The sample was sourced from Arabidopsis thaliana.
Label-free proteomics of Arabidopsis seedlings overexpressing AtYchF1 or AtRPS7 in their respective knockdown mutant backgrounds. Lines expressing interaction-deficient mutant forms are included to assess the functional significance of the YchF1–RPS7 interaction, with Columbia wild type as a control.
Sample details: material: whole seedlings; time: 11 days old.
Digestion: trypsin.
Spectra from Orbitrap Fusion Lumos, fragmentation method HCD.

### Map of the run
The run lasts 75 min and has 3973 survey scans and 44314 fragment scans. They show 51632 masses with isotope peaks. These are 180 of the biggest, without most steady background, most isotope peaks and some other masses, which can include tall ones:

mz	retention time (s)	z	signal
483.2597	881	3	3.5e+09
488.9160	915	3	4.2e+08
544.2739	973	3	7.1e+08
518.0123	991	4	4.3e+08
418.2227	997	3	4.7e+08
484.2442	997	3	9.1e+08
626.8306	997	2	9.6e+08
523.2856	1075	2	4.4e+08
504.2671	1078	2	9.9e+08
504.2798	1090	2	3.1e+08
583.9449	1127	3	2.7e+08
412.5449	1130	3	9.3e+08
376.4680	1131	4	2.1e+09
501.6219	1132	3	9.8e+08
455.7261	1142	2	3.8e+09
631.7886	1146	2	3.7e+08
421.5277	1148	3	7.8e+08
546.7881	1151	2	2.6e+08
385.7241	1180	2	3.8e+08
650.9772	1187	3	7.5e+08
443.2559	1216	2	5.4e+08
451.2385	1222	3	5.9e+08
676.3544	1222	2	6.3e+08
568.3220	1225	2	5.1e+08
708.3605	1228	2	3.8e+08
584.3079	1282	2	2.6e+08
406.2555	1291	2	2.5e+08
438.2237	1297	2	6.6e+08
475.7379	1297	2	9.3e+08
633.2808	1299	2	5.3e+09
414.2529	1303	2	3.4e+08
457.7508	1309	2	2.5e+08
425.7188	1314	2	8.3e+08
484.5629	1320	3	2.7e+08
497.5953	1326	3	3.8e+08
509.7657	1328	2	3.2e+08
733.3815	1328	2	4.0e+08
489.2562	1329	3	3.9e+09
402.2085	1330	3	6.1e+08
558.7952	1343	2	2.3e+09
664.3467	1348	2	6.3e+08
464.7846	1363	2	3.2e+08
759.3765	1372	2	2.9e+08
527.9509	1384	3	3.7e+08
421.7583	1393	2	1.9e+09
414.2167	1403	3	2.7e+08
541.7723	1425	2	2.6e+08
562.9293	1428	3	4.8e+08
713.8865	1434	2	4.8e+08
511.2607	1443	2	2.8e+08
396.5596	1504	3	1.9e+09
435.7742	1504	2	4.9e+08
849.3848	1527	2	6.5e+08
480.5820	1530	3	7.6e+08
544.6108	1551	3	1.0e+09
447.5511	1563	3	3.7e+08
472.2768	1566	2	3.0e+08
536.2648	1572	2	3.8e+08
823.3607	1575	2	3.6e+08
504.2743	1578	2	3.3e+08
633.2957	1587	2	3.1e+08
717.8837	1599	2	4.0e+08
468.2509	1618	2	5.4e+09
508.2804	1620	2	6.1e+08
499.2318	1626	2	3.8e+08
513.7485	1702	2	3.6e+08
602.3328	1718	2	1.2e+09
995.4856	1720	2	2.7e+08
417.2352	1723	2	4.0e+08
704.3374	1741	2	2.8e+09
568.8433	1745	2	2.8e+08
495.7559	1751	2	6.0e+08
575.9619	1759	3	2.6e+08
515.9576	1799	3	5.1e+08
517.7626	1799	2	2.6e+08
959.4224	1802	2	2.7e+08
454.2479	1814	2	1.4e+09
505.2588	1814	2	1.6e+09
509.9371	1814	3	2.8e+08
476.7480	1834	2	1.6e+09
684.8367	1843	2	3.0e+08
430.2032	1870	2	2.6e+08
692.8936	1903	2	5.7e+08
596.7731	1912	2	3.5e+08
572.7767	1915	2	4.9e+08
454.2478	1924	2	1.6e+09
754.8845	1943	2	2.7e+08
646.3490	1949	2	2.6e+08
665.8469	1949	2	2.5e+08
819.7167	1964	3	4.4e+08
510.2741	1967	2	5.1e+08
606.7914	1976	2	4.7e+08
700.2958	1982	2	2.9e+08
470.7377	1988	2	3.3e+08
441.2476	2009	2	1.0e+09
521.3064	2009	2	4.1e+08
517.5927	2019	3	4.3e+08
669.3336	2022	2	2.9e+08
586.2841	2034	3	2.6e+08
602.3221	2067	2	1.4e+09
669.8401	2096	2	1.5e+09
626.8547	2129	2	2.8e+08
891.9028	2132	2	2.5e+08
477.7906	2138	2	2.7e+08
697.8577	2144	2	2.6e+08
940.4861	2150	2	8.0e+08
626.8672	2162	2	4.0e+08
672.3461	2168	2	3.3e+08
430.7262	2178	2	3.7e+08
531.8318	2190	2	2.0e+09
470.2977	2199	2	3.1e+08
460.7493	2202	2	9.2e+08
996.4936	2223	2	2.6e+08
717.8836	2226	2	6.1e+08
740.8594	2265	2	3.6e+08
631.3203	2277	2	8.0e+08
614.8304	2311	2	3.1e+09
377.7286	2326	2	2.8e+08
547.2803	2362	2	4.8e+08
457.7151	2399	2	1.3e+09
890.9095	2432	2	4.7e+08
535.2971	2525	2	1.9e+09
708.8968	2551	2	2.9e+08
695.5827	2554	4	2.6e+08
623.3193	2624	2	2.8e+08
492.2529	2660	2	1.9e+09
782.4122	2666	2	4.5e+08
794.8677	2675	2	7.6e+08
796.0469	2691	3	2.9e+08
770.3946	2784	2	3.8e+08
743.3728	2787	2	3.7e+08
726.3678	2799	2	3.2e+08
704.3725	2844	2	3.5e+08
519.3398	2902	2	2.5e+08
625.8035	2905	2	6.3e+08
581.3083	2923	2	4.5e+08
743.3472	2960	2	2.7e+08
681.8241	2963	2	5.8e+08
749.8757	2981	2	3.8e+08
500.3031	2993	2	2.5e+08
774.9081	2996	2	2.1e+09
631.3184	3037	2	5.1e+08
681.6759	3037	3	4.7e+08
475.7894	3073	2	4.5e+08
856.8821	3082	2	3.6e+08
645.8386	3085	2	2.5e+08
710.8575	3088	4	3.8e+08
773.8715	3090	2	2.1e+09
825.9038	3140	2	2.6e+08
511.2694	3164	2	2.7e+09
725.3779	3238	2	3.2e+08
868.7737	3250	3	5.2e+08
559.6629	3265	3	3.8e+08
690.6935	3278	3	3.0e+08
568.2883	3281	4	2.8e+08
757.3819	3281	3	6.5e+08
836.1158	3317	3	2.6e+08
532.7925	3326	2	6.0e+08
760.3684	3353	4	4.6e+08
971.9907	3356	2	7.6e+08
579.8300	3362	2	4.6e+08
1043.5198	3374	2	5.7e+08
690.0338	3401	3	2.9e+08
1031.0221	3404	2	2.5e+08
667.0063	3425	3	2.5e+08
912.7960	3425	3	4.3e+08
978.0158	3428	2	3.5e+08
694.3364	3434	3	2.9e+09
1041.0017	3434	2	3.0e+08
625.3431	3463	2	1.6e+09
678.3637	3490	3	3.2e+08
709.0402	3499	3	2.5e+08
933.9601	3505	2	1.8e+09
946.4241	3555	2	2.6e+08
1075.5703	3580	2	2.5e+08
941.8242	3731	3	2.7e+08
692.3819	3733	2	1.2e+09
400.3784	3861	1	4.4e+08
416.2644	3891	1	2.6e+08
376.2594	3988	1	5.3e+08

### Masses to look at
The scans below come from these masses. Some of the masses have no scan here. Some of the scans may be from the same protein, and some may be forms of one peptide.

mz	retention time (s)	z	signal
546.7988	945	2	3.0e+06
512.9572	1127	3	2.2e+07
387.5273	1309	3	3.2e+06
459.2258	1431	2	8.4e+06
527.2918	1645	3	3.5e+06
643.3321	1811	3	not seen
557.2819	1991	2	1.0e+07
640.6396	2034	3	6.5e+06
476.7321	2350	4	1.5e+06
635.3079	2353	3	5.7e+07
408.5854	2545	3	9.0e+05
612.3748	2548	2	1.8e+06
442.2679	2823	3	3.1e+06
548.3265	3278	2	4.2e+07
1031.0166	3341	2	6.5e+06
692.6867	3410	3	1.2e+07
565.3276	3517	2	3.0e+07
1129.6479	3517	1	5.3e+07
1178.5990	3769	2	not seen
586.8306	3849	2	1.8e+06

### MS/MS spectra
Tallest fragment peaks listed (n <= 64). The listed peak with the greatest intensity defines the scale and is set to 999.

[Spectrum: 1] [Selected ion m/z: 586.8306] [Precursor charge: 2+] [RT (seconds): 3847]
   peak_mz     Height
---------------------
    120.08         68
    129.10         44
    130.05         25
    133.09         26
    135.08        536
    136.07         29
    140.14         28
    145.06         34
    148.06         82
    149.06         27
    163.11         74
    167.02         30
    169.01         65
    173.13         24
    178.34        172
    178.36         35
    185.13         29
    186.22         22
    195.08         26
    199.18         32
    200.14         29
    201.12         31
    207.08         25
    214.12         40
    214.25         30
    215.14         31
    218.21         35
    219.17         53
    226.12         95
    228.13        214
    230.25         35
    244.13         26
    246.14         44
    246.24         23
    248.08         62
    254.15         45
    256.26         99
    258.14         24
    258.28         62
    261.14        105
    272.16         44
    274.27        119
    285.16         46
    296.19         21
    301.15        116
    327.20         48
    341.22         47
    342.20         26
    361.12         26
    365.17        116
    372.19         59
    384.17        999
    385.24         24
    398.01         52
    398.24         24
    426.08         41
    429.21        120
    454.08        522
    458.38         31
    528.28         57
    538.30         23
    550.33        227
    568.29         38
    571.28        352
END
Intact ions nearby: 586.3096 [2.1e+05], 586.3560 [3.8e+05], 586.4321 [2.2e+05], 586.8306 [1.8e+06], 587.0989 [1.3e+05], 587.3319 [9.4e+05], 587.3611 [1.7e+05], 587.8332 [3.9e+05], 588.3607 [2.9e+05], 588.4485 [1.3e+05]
Proposed sequence: (+43.01)-TVGAGVIGTILE
Probability correct: 0.40
Ions assigned: 148.06 [y1+], 261.14 [y2+], 145.06 [b1+], 244.13 [b2+], 301.15 [b3+], 372.19 [b4+], 429.21 [b5+], 528.28 [b6+], 130.05 [y1-H2O+], 226.12 [b2-H2O+]

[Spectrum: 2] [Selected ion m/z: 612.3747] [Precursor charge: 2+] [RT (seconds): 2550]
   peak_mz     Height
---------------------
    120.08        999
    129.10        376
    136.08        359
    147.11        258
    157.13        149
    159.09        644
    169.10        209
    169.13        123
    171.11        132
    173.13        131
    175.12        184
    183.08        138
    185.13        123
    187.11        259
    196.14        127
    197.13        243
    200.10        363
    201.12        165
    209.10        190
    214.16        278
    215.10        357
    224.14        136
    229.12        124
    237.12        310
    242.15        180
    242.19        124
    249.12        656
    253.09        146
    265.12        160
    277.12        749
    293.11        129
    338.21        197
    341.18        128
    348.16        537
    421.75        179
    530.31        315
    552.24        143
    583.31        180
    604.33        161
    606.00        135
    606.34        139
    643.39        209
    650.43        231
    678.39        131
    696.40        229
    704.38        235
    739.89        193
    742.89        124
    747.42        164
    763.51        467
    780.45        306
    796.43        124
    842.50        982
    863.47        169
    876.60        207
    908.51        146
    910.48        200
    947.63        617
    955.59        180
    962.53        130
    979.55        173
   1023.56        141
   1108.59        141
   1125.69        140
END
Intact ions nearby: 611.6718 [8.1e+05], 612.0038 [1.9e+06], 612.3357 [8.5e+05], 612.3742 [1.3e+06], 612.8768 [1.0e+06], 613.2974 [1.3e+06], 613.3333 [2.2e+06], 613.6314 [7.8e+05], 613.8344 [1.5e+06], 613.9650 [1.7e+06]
Proposed sequence: FEAIIYVLKK
Probability correct: 0.99
Ions assigned: 147.11 [y1+], 650.43 [y5+], 763.51 [y6+], 876.60 [y7+], 947.63 [y8+], 277.12 [b2+], 348.16 [b3+], 129.10 [y1-H2O+], 249.12 [a2+], 120.08 [imm F], 136.08 [imm Y]

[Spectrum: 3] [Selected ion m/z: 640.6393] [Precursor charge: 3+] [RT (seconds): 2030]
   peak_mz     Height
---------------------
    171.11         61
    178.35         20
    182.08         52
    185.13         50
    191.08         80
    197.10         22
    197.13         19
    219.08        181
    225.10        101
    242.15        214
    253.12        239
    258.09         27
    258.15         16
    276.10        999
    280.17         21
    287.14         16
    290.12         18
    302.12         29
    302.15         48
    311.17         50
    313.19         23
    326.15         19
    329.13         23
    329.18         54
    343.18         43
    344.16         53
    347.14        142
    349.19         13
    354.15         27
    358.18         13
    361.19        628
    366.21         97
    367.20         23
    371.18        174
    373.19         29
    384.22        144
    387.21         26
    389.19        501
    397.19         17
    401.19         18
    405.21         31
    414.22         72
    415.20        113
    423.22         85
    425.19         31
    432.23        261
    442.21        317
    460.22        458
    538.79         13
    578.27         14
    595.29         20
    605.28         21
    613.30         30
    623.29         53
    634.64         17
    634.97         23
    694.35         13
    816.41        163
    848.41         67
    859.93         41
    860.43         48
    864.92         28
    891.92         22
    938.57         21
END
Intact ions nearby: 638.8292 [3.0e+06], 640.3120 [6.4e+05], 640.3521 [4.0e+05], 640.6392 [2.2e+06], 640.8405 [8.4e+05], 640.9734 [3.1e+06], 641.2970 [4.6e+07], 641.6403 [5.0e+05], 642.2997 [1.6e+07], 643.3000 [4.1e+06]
Proposed sequence: HSPFFAGYRPQFYM(+15.99)R
Probability correct: 0.60
Ions assigned: 848.41 [y13++], 891.92 [y14++], 225.10 [b2+], 344.16 [b6++], 816.41 [y13-CH4SO++], 859.93 [y14-CH4SO++], 197.10 [a2+], 634.64 [precursor-H2O+++], 634.97 [precursor-NH3+++], 860.43 [y14-CH4SO++ M+1]

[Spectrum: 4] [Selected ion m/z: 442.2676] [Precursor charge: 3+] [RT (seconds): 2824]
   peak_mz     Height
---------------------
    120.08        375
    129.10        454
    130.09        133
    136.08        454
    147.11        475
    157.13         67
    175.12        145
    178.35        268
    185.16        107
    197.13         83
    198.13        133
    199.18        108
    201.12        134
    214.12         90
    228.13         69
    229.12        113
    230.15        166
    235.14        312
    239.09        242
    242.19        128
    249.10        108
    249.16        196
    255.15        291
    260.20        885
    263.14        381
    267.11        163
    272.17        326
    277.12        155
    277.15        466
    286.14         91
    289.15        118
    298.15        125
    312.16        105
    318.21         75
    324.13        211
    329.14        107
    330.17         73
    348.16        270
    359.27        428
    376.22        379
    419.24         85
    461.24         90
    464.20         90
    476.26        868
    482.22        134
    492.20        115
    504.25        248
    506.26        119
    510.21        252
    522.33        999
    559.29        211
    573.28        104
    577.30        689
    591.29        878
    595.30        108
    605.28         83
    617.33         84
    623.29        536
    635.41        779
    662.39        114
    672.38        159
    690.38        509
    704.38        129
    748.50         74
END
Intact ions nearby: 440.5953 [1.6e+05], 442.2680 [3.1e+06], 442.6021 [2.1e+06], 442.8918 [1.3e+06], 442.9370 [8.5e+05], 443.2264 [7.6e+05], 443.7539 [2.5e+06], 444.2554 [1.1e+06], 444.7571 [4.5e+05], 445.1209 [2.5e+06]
Proposed sequence: TKFEAIIYVLK
Probability correct: 0.99
Ions assigned: 147.11 [y1+], 260.20 [y2+], 359.27 [y3+], 522.33 [y4+], 635.41 [y5+], 318.21 [y5++], 748.50 [y6+], 230.15 [b2+], 506.26 [b4+], 577.30 [b5+], 289.15 [b5++], 690.38 [b6+], 129.10 [y1-H2O+], 130.09 [y1-NH3+], 242.19 [y2-H2O+], 559.29 [b5-H2O+], 672.38 [b6-H2O+], 662.39 [a6+], 235.14 [int YV-CO], 249.16 [int IY-CO], 263.14 [int YV], 277.12 [int FE], 277.15 [int IY], 348.16 [int FEA], 376.22 [int IYV], 461.24 [int FEAI], 120.08 [imm F], 136.08 [imm Y]

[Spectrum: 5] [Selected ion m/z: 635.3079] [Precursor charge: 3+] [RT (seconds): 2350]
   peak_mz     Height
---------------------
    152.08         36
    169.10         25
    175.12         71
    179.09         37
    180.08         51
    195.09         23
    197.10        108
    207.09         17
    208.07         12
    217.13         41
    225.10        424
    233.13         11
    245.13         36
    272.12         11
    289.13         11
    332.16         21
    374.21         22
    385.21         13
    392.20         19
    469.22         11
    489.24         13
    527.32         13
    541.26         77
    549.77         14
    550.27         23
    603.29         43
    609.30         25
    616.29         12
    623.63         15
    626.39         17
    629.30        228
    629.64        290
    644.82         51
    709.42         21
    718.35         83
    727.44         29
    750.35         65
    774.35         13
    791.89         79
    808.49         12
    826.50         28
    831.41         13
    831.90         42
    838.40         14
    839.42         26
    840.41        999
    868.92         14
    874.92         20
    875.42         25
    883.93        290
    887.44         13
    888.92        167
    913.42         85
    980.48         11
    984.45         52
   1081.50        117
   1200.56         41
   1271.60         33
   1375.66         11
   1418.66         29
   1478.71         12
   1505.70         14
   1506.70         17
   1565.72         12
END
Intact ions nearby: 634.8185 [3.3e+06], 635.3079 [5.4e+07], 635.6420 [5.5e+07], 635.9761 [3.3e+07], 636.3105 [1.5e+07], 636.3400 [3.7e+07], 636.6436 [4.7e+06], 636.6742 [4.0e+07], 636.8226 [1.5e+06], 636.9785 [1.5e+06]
Proposed sequence: HSPFFAGYRPQFYMR
Probability correct: 0.99
Ions assigned: 175.12 [y1+], 609.30 [y9++], 791.89 [y12++], 840.41 [y13++], 883.93 [y14++], 225.10 [b2+], 469.22 [b4+], 616.29 [b5+], 644.82 [b11++], 718.35 [b12++], 289.13 [y2-NH3+], 980.48 [y7-NH3+], 1200.56 [y9-NH3+], 831.90 [y13-NH3++], 874.92 [y14-H2O++], 875.42 [y14-NH3++], 207.09 [b2-H2O+], 1271.60 [b11-NH3+], 1418.66 [b12-NH3+], 197.10 [a2+], 629.30 [precursor-H2O+++], 629.64 [precursor-NH3+++], 217.13 [int PF-CO], 245.13 [int PF], 332.16 [int SPF], 392.20 [int PFF]

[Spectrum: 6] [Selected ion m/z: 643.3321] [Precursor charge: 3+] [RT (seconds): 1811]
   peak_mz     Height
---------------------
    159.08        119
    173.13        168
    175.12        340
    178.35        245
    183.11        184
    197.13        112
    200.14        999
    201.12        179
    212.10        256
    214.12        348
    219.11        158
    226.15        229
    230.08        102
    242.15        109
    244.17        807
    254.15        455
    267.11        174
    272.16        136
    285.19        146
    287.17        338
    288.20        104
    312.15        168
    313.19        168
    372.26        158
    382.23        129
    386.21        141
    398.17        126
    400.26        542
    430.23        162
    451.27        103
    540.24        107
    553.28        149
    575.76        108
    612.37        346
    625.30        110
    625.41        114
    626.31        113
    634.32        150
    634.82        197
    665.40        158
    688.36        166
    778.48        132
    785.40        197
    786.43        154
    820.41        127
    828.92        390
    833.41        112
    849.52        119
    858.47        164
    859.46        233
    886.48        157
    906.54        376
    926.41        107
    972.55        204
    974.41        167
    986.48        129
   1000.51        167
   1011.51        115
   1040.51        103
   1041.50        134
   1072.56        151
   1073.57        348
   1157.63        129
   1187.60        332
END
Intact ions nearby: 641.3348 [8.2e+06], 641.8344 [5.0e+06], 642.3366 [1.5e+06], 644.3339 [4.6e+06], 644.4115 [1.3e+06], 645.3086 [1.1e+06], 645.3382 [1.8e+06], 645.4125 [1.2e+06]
Proposed sequence: ASISGHSMGGHGALTIYLR
Probability correct: 0.99
Ions assigned: 175.12 [y1+], 288.20 [y2+], 451.27 [y3+], 665.40 [y5+], 778.48 [y6+], 849.52 [y7+], 906.54 [y8+], 1157.63 [y11+], 688.36 [y13++], 785.40 [y15++], 828.92 [y16++], 159.08 [b2+], 272.16 [b3+], 553.28 [b6+], 540.24 [b12++], 575.76 [b13++], 820.41 [y16-NH3++], 254.15 [b3-H2O+], 244.17 [a3+], 242.15 [int GAL]

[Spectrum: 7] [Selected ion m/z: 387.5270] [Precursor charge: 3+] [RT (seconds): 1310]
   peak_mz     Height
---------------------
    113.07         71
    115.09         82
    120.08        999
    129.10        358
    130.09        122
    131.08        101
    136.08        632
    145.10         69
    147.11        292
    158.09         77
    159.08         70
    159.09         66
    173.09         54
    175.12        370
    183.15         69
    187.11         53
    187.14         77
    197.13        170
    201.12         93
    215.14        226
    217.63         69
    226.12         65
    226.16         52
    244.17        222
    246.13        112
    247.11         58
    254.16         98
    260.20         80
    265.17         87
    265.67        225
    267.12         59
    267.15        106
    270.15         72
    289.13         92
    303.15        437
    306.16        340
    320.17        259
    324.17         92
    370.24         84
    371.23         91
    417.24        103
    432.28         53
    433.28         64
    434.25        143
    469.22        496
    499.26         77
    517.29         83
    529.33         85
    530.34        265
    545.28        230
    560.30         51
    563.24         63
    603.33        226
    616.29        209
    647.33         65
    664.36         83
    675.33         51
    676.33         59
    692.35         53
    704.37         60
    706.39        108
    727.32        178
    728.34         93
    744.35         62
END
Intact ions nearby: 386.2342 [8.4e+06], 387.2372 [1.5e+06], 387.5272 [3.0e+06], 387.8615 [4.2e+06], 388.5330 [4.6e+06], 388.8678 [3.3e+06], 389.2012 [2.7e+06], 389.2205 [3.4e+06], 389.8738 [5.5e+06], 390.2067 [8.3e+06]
Proposed sequence: YRPQFYMR
Probability correct: 0.99
Ions assigned: 175.12 [y1+], 306.16 [y2+], 469.22 [y3+], 616.29 [y4+], 744.35 [y5+], 499.26 [y7++], 320.17 [b2+], 545.28 [b4+], 692.35 [b5+], 158.09 [y1-NH3+], 289.13 [y2-NH3+], 727.32 [y5-NH3+], 303.15 [b2-NH3+], 675.33 [b5-NH3+], 517.29 [a4+], 664.36 [a5+], 226.12 [int PQ], 254.16 [int RP], 120.08 [imm F], 136.08 [imm Y]

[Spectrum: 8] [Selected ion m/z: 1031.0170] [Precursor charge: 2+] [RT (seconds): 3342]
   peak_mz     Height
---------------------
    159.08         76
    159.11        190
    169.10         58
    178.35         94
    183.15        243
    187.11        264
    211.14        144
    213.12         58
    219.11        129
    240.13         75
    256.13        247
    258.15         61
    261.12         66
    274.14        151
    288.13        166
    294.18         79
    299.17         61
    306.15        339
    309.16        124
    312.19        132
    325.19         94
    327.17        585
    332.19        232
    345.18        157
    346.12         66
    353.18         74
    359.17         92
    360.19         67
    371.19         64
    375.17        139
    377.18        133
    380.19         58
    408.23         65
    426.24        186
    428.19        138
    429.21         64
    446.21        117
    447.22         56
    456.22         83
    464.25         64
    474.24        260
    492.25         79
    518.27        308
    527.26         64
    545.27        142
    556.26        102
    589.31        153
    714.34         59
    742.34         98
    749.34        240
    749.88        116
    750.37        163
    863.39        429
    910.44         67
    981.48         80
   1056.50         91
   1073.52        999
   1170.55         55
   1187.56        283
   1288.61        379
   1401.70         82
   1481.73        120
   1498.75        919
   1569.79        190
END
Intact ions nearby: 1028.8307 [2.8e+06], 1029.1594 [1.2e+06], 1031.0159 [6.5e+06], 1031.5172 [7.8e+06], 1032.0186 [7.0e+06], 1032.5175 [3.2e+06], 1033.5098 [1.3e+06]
Proposed sequence: SVSAFAPITNPINC(+57.02)AWGQK
Probability correct: 0.99
Ions assigned: 332.19 [y3+], 518.27 [y4+], 589.31 [y5+], 749.34 [y6+], 863.39 [y7+], 1073.52 [y9+], 1187.56 [y10+], 1288.61 [y11+], 1401.70 [y12+], 1498.75 [y13+], 749.88 [y13++], 1569.79 [y14+], 187.11 [b2+], 274.14 [b3+], 345.18 [b4+], 492.25 [b5+], 258.15 [y2-NH3+], 1056.50 [y9-NH3+], 1170.55 [y10-NH3+], 1481.73 [y13-NH3+], 169.10 [b2-H2O+], 256.13 [b3-H2O+], 327.17 [b4-H2O+], 474.24 [b5-H2O+], 545.27 [b6-H2O+], 159.11 [a2+], 464.25 [a5+], 159.08 [int SA], 183.15 [int PI-CO], 211.14 [int PI], 219.11 [int AF], 288.13 [int SAF-H2O], 294.18 [int PIT-H2O], 306.15 [int SAF], 312.19 [int PIT], 325.19 [int NPI], 346.12 [int NC(+57.02)A], 377.18 [int SAFA], 426.24 [int PITN], 556.26 [int PINC(+57.02)A]

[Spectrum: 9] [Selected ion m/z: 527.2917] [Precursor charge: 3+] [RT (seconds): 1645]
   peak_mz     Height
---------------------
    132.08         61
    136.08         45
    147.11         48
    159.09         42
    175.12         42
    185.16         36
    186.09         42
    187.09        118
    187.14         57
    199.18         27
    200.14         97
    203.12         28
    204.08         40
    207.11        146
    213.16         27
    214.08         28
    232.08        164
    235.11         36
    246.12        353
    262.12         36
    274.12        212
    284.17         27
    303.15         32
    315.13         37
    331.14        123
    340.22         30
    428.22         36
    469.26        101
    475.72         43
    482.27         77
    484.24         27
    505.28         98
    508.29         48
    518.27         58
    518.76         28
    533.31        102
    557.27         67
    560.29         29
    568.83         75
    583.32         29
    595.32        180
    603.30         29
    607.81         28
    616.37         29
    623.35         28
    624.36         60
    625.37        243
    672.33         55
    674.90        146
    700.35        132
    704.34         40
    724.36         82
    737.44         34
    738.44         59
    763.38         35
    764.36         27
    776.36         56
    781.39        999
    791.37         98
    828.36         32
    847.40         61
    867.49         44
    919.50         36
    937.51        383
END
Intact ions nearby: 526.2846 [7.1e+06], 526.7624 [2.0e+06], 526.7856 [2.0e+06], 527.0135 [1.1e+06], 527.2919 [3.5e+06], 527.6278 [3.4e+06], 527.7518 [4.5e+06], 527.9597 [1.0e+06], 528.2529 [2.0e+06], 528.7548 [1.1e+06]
Proposed sequence: (+43.01)-GMVLAKPGSITPHTK
Probability correct: 0.85
Ions assigned: 147.11 [y1+], 482.27 [y4+], 583.32 [y5+], 937.51 [y9+], 469.26 [y9++], 533.31 [y10++], 568.83 [y11++], 625.37 [y12++], 674.90 [y13++], 232.08 [b2+], 331.14 [b3+], 919.50 [y9-H2O+], 616.37 [y12-H2O++], 204.08 [a2+], 303.15 [a3+]

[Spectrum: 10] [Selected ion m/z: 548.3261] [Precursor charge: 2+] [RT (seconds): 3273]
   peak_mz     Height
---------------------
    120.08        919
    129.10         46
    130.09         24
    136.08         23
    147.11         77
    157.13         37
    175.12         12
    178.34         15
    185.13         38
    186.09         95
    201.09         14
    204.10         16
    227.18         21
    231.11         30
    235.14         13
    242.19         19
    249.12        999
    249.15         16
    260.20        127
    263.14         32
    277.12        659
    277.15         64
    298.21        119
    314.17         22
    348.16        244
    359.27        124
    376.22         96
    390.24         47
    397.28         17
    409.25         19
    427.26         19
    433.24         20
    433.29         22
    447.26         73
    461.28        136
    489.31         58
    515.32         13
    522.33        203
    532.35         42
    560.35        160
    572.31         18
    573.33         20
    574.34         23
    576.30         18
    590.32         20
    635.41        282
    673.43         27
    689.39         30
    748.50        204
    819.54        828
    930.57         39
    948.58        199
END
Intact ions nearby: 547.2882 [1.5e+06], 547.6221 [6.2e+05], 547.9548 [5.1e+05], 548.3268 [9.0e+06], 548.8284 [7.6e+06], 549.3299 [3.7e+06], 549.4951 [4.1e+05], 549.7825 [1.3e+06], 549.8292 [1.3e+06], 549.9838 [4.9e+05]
Compared with scan 2, the neutral mass is about 128.10 Da lighter. Shared peaks include scan 2's b2+, b3+ and y1+. Moved by the same mass: scan 2's y5+ to 522.33 (y4+ here), y6+ to 635.41 (y5+ here), y7+ to 748.50 (y6+ here), y8+ to 819.54 (y7+ here).
Proposed sequence: FEAIIYVLK
Probability correct: 0.99
Ions assigned: 147.11 [y1+], 260.20 [y2+], 359.27 [y3+], 522.33 [y4+], 635.41 [y5+], 748.50 [y6+], 819.54 [y7+], 948.58 [y8+], 277.12 [b2+], 348.16 [b3+], 129.10 [y1-H2O+], 130.09 [y1-NH3+], 242.19 [y2-H2O+], 930.57 [y8-H2O+], 249.12 [a2+], 157.13 [int AI-CO], 185.13 [int AI], 201.09 [int EA], 227.18 [int II], 235.14 [int YV-CO], 263.14 [int YV], 277.15 [int IY], 298.21 [int AII], 314.17 [int EAI], 376.22 [int IYV], 390.24 [int IIY], 427.26 [int EAII], 461.28 [int AIIY], 489.31 [int IIYV], 120.08 [imm F], 136.08 [imm Y]

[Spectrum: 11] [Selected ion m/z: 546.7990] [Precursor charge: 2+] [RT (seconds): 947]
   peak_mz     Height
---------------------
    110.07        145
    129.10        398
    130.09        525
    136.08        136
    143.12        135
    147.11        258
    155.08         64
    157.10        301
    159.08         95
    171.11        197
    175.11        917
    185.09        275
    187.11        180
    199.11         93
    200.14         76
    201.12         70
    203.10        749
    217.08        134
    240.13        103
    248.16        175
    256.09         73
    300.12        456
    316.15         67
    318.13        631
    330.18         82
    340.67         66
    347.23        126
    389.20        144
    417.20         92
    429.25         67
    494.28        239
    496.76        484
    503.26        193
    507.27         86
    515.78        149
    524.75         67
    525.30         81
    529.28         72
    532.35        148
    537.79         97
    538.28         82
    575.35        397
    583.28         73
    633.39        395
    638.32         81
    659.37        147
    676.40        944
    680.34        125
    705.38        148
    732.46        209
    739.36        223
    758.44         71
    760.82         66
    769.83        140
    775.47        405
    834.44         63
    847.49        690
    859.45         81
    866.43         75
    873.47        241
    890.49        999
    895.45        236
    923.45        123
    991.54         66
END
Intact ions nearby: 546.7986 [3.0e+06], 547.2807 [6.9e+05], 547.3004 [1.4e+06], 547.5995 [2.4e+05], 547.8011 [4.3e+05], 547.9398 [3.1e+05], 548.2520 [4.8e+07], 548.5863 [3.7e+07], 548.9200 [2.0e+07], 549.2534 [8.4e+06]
Proposed sequence: TTDVTGK(+43.01)VTK
Probability correct: 0.85
Ions assigned: 147.11 [y1+], 248.16 [y2+], 347.23 [y3+], 575.35 [y5+], 676.40 [y6+], 775.47 [y7+], 890.49 [y8+], 991.54 [y9+], 203.10 [b2+], 318.13 [b3+], 417.20 [b4+], 129.10 [y1-H2O+], 130.09 [y1-NH3+], 659.37 [y6-NH3+], 758.44 [y7-NH3+], 873.47 [y8-NH3+], 185.09 [b2-H2O+], 300.12 [b3-H2O+], 175.11 [a2+], 389.20 [a4+], 159.08 [int TG], 201.12 [int VT], 217.08 [int TD], 316.15 [int TDV], 330.18 [int TGK(+43.01)], 429.25 [int VTGK(+43.01)]

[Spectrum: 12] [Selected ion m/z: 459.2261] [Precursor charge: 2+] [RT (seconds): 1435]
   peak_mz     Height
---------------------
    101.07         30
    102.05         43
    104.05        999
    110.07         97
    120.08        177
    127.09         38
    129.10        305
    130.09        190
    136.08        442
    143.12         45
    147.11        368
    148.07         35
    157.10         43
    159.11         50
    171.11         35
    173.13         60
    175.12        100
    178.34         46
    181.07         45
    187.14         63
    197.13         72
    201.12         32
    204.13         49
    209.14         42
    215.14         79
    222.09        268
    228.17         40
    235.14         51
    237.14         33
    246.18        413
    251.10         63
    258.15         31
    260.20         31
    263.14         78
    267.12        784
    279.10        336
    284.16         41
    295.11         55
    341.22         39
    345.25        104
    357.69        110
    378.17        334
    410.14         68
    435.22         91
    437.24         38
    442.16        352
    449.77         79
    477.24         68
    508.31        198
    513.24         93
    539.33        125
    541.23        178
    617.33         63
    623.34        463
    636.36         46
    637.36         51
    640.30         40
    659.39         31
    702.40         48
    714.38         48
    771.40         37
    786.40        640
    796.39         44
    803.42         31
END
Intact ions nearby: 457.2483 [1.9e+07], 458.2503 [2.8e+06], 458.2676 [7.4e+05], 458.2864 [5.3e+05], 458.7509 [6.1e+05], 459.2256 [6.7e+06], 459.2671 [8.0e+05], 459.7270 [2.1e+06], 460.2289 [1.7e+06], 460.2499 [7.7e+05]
Proposed sequence: MYDYVVK
Probability correct: 0.99
Ions assigned: 147.11 [y1+], 246.18 [y2+], 345.25 [y3+], 508.31 [y4+], 623.34 [y5+], 786.40 [y6+], 295.11 [b2+], 410.14 [b3+], 129.10 [y1-H2O+], 130.09 [y1-NH3+], 228.17 [y2-H2O+], 267.12 [a2+], 235.14 [int YV-CO], 251.10 [int YD-CO], 263.14 [int YV], 279.10 [int YD], 378.17 [int DYV], 442.16 [int YDY], 477.24 [int DYVV], 541.23 [int YDYV], 104.05 [imm M], 136.08 [imm Y]

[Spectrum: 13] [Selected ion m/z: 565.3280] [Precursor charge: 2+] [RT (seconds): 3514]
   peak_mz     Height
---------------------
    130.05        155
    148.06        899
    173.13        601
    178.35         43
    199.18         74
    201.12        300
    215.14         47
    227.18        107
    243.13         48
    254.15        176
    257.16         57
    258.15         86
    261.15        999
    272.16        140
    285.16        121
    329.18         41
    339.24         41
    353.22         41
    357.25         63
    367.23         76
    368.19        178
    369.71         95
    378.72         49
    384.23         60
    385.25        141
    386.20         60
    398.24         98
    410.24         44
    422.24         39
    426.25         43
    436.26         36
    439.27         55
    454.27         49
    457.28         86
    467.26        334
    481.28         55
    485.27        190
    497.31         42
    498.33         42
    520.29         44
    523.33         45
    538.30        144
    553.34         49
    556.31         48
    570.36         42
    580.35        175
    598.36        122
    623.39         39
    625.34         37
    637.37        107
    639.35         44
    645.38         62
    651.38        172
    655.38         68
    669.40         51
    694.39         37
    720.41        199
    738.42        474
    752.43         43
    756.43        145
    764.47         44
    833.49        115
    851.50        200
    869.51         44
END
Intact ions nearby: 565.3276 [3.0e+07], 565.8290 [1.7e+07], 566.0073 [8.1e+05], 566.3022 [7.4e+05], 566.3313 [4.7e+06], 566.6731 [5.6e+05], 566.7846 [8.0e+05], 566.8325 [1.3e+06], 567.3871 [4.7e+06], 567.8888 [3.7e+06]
Proposed sequence: TVGAGVIGTILE
Probability correct: 0.99
Ions assigned: 148.06 [y1+], 261.15 [y2+], 645.38 [y6+], 201.12 [b2+], 258.15 [b3+], 329.18 [b4+], 386.20 [b5+], 485.27 [b6+], 598.36 [b7+], 655.38 [b8+], 756.43 [b9+], 869.51 [b10+], 130.05 [y1-H2O+], 243.13 [y2-H2O+], 368.19 [b5-H2O+], 467.26 [b6-H2O+], 580.35 [b7-H2O+], 637.37 [b8-H2O+], 738.42 [b9-H2O+], 851.50 [b10-H2O+], 173.13 [a2+], 457.28 [a6+], 570.36 [a7+], 199.18 [int IL-CO], 215.14 [int TI], 227.18 [int IL], 254.15 [int IGT-H2O], 272.16 [int IGT], 285.16 [int VGAG], 385.25 [int IGTI]

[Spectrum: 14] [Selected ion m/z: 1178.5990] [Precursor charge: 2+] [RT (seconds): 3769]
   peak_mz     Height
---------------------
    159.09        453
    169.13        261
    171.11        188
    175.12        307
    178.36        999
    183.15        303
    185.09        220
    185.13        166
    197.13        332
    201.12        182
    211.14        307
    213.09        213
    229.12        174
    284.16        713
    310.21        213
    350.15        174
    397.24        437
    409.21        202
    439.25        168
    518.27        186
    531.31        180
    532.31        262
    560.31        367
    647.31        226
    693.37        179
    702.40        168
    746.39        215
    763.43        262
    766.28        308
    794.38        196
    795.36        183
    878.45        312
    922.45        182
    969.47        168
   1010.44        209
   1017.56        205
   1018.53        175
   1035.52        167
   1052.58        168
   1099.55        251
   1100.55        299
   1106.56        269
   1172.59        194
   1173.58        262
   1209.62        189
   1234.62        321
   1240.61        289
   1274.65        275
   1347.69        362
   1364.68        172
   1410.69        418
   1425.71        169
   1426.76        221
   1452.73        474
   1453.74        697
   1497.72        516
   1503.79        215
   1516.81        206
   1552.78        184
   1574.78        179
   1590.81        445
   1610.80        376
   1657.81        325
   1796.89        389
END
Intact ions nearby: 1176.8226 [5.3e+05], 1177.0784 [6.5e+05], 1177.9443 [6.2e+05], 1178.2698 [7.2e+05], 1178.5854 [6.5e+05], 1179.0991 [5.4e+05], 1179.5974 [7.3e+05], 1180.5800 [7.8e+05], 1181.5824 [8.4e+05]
Proposed sequence: SPVLYWLSGLTC(+57.02)TDENFIIK
Probability correct: 0.99
Ions assigned: 763.43 [y6+], 1410.69 [y12+], 1497.72 [y13+], 1610.80 [y14+], 1796.89 [y15+], 185.09 [b2+], 284.16 [b3+], 397.24 [b4+], 560.31 [b5+], 532.31 [a5+], 310.21 [int PVL], 159.09 [imm W]

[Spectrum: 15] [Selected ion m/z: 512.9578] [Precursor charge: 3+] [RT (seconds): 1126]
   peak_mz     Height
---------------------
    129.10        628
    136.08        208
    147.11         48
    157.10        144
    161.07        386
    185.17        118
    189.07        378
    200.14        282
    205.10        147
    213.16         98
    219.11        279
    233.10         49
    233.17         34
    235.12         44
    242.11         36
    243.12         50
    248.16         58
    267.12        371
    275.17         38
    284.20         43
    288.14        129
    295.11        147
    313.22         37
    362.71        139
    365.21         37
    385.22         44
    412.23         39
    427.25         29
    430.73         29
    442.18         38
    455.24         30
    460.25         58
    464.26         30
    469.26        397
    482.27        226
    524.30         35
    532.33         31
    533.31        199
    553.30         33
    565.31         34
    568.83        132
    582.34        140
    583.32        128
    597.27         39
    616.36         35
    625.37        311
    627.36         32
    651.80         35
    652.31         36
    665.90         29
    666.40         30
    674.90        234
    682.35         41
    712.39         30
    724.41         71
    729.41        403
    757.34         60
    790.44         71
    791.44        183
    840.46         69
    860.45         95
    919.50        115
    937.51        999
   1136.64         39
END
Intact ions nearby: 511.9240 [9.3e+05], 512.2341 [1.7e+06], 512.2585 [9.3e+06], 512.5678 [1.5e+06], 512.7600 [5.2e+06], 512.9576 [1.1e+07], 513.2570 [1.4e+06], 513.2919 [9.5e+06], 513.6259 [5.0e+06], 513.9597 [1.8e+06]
Relative to scan 9, this peptide measures about 43.00 Da lighter. Recurring here: that scan's y4+, y5+, y9+, y9++, y10++, y11++, y12++ and y13++. Moved by the same mass: that scan's b2+ to 189.07, b3+ to 288.14.
Proposed sequence: GMVLAKPGSITPHTK
Probability correct: 0.99
Ions assigned: 147.11 [y1+], 248.16 [y2+], 385.22 [y3+], 482.27 [y4+], 583.32 [y5+], 840.46 [y8+], 937.51 [y9+], 469.26 [y9++], 533.31 [y10++], 1136.64 [y11+], 568.83 [y11++], 625.37 [y12++], 674.90 [y13++], 189.07 [b2+], 288.14 [b3+], 129.10 [y1-H2O+], 464.26 [y4-H2O+], 565.31 [y5-H2O+], 919.50 [y9-H2O+], 460.25 [y9-H2O++], 524.30 [y10-H2O++], 616.36 [y12-H2O++], 665.90 [y13-H2O++], 412.23 [b9-H2O++], 161.07 [a2+], 185.17 [int VL-CO], 200.14 [int AK], 213.16 [int VL], 235.12 [int PH], 242.11 [int PGS], 284.20 [int VLA], 313.22 [int LAK], 553.30 [int PGSITP], 666.40 [y13-H2O++ M+1]
Likely interfering peptide: YMFIGHQK (2+, m/z 512.26): 275.17 [y2+], 295.11 [b2+], 442.18 [b3+], 582.34 [y5+], 729.41 [y6+], 860.45 [y7+]

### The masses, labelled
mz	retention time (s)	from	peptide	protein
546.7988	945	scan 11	TTDVTGK(+43.01)VTK	TUFA
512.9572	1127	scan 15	GMVLAKPGSITPHTK	TUFA
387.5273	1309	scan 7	YRPQFYMR	TUFA
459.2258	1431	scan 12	MYDYVVK	SFGH
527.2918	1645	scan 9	(+43.01)-GMVLAKPGSITPHTK	TUFA
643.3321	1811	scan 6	ASISGHSMGGHGALTIYLR	SFGH
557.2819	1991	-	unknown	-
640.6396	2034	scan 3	HSPFFAGYRPQFYM(+15.99)R (uncertain)	TUFA, if the peptide is right
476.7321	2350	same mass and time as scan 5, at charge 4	HSPFFAGYRPQFYMR	TUFA
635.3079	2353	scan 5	HSPFFAGYRPQFYMR	TUFA
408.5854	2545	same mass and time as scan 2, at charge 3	FEAIIYVLKK	TUFA
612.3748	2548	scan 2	FEAIIYVLKK	TUFA
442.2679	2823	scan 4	TKFEAIIYVLK	TUFA
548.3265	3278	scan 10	FEAIIYVLK	TUFA
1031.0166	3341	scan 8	SVSAFAPITNPINC(+57.02)AWGQK	SFGH
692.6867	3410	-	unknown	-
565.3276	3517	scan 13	TVGAGVIGTILE	TUFA
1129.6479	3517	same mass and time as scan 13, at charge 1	TVGAGVIGTILE	TUFA
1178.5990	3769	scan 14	SPVLYWLSGLTC(+57.02)TDENFIIK	SFGH
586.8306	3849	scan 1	(+43.01)-TVGAGVIGTILE (only a guess)	TUFA, if the peptide is right

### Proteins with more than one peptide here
- Scans 2, 4, 5, 7, 9, 10, 11, 13 and 15: 8 peptides of Elongation factor Tu, chloroplastic (TUFA, P17745). These scans cover residues 367-391, 397-421 and 465-476 of its 476 residues. Scans 1 and 3 may belong here too.
- Scans 6, 8, 12 and 14: 4 peptides of S-formylglutathione hydrolase (SFGH, Q8LAS8). These scans cover residues 48-67, 122-128, 146-164 and 171-189 of its 284 residues.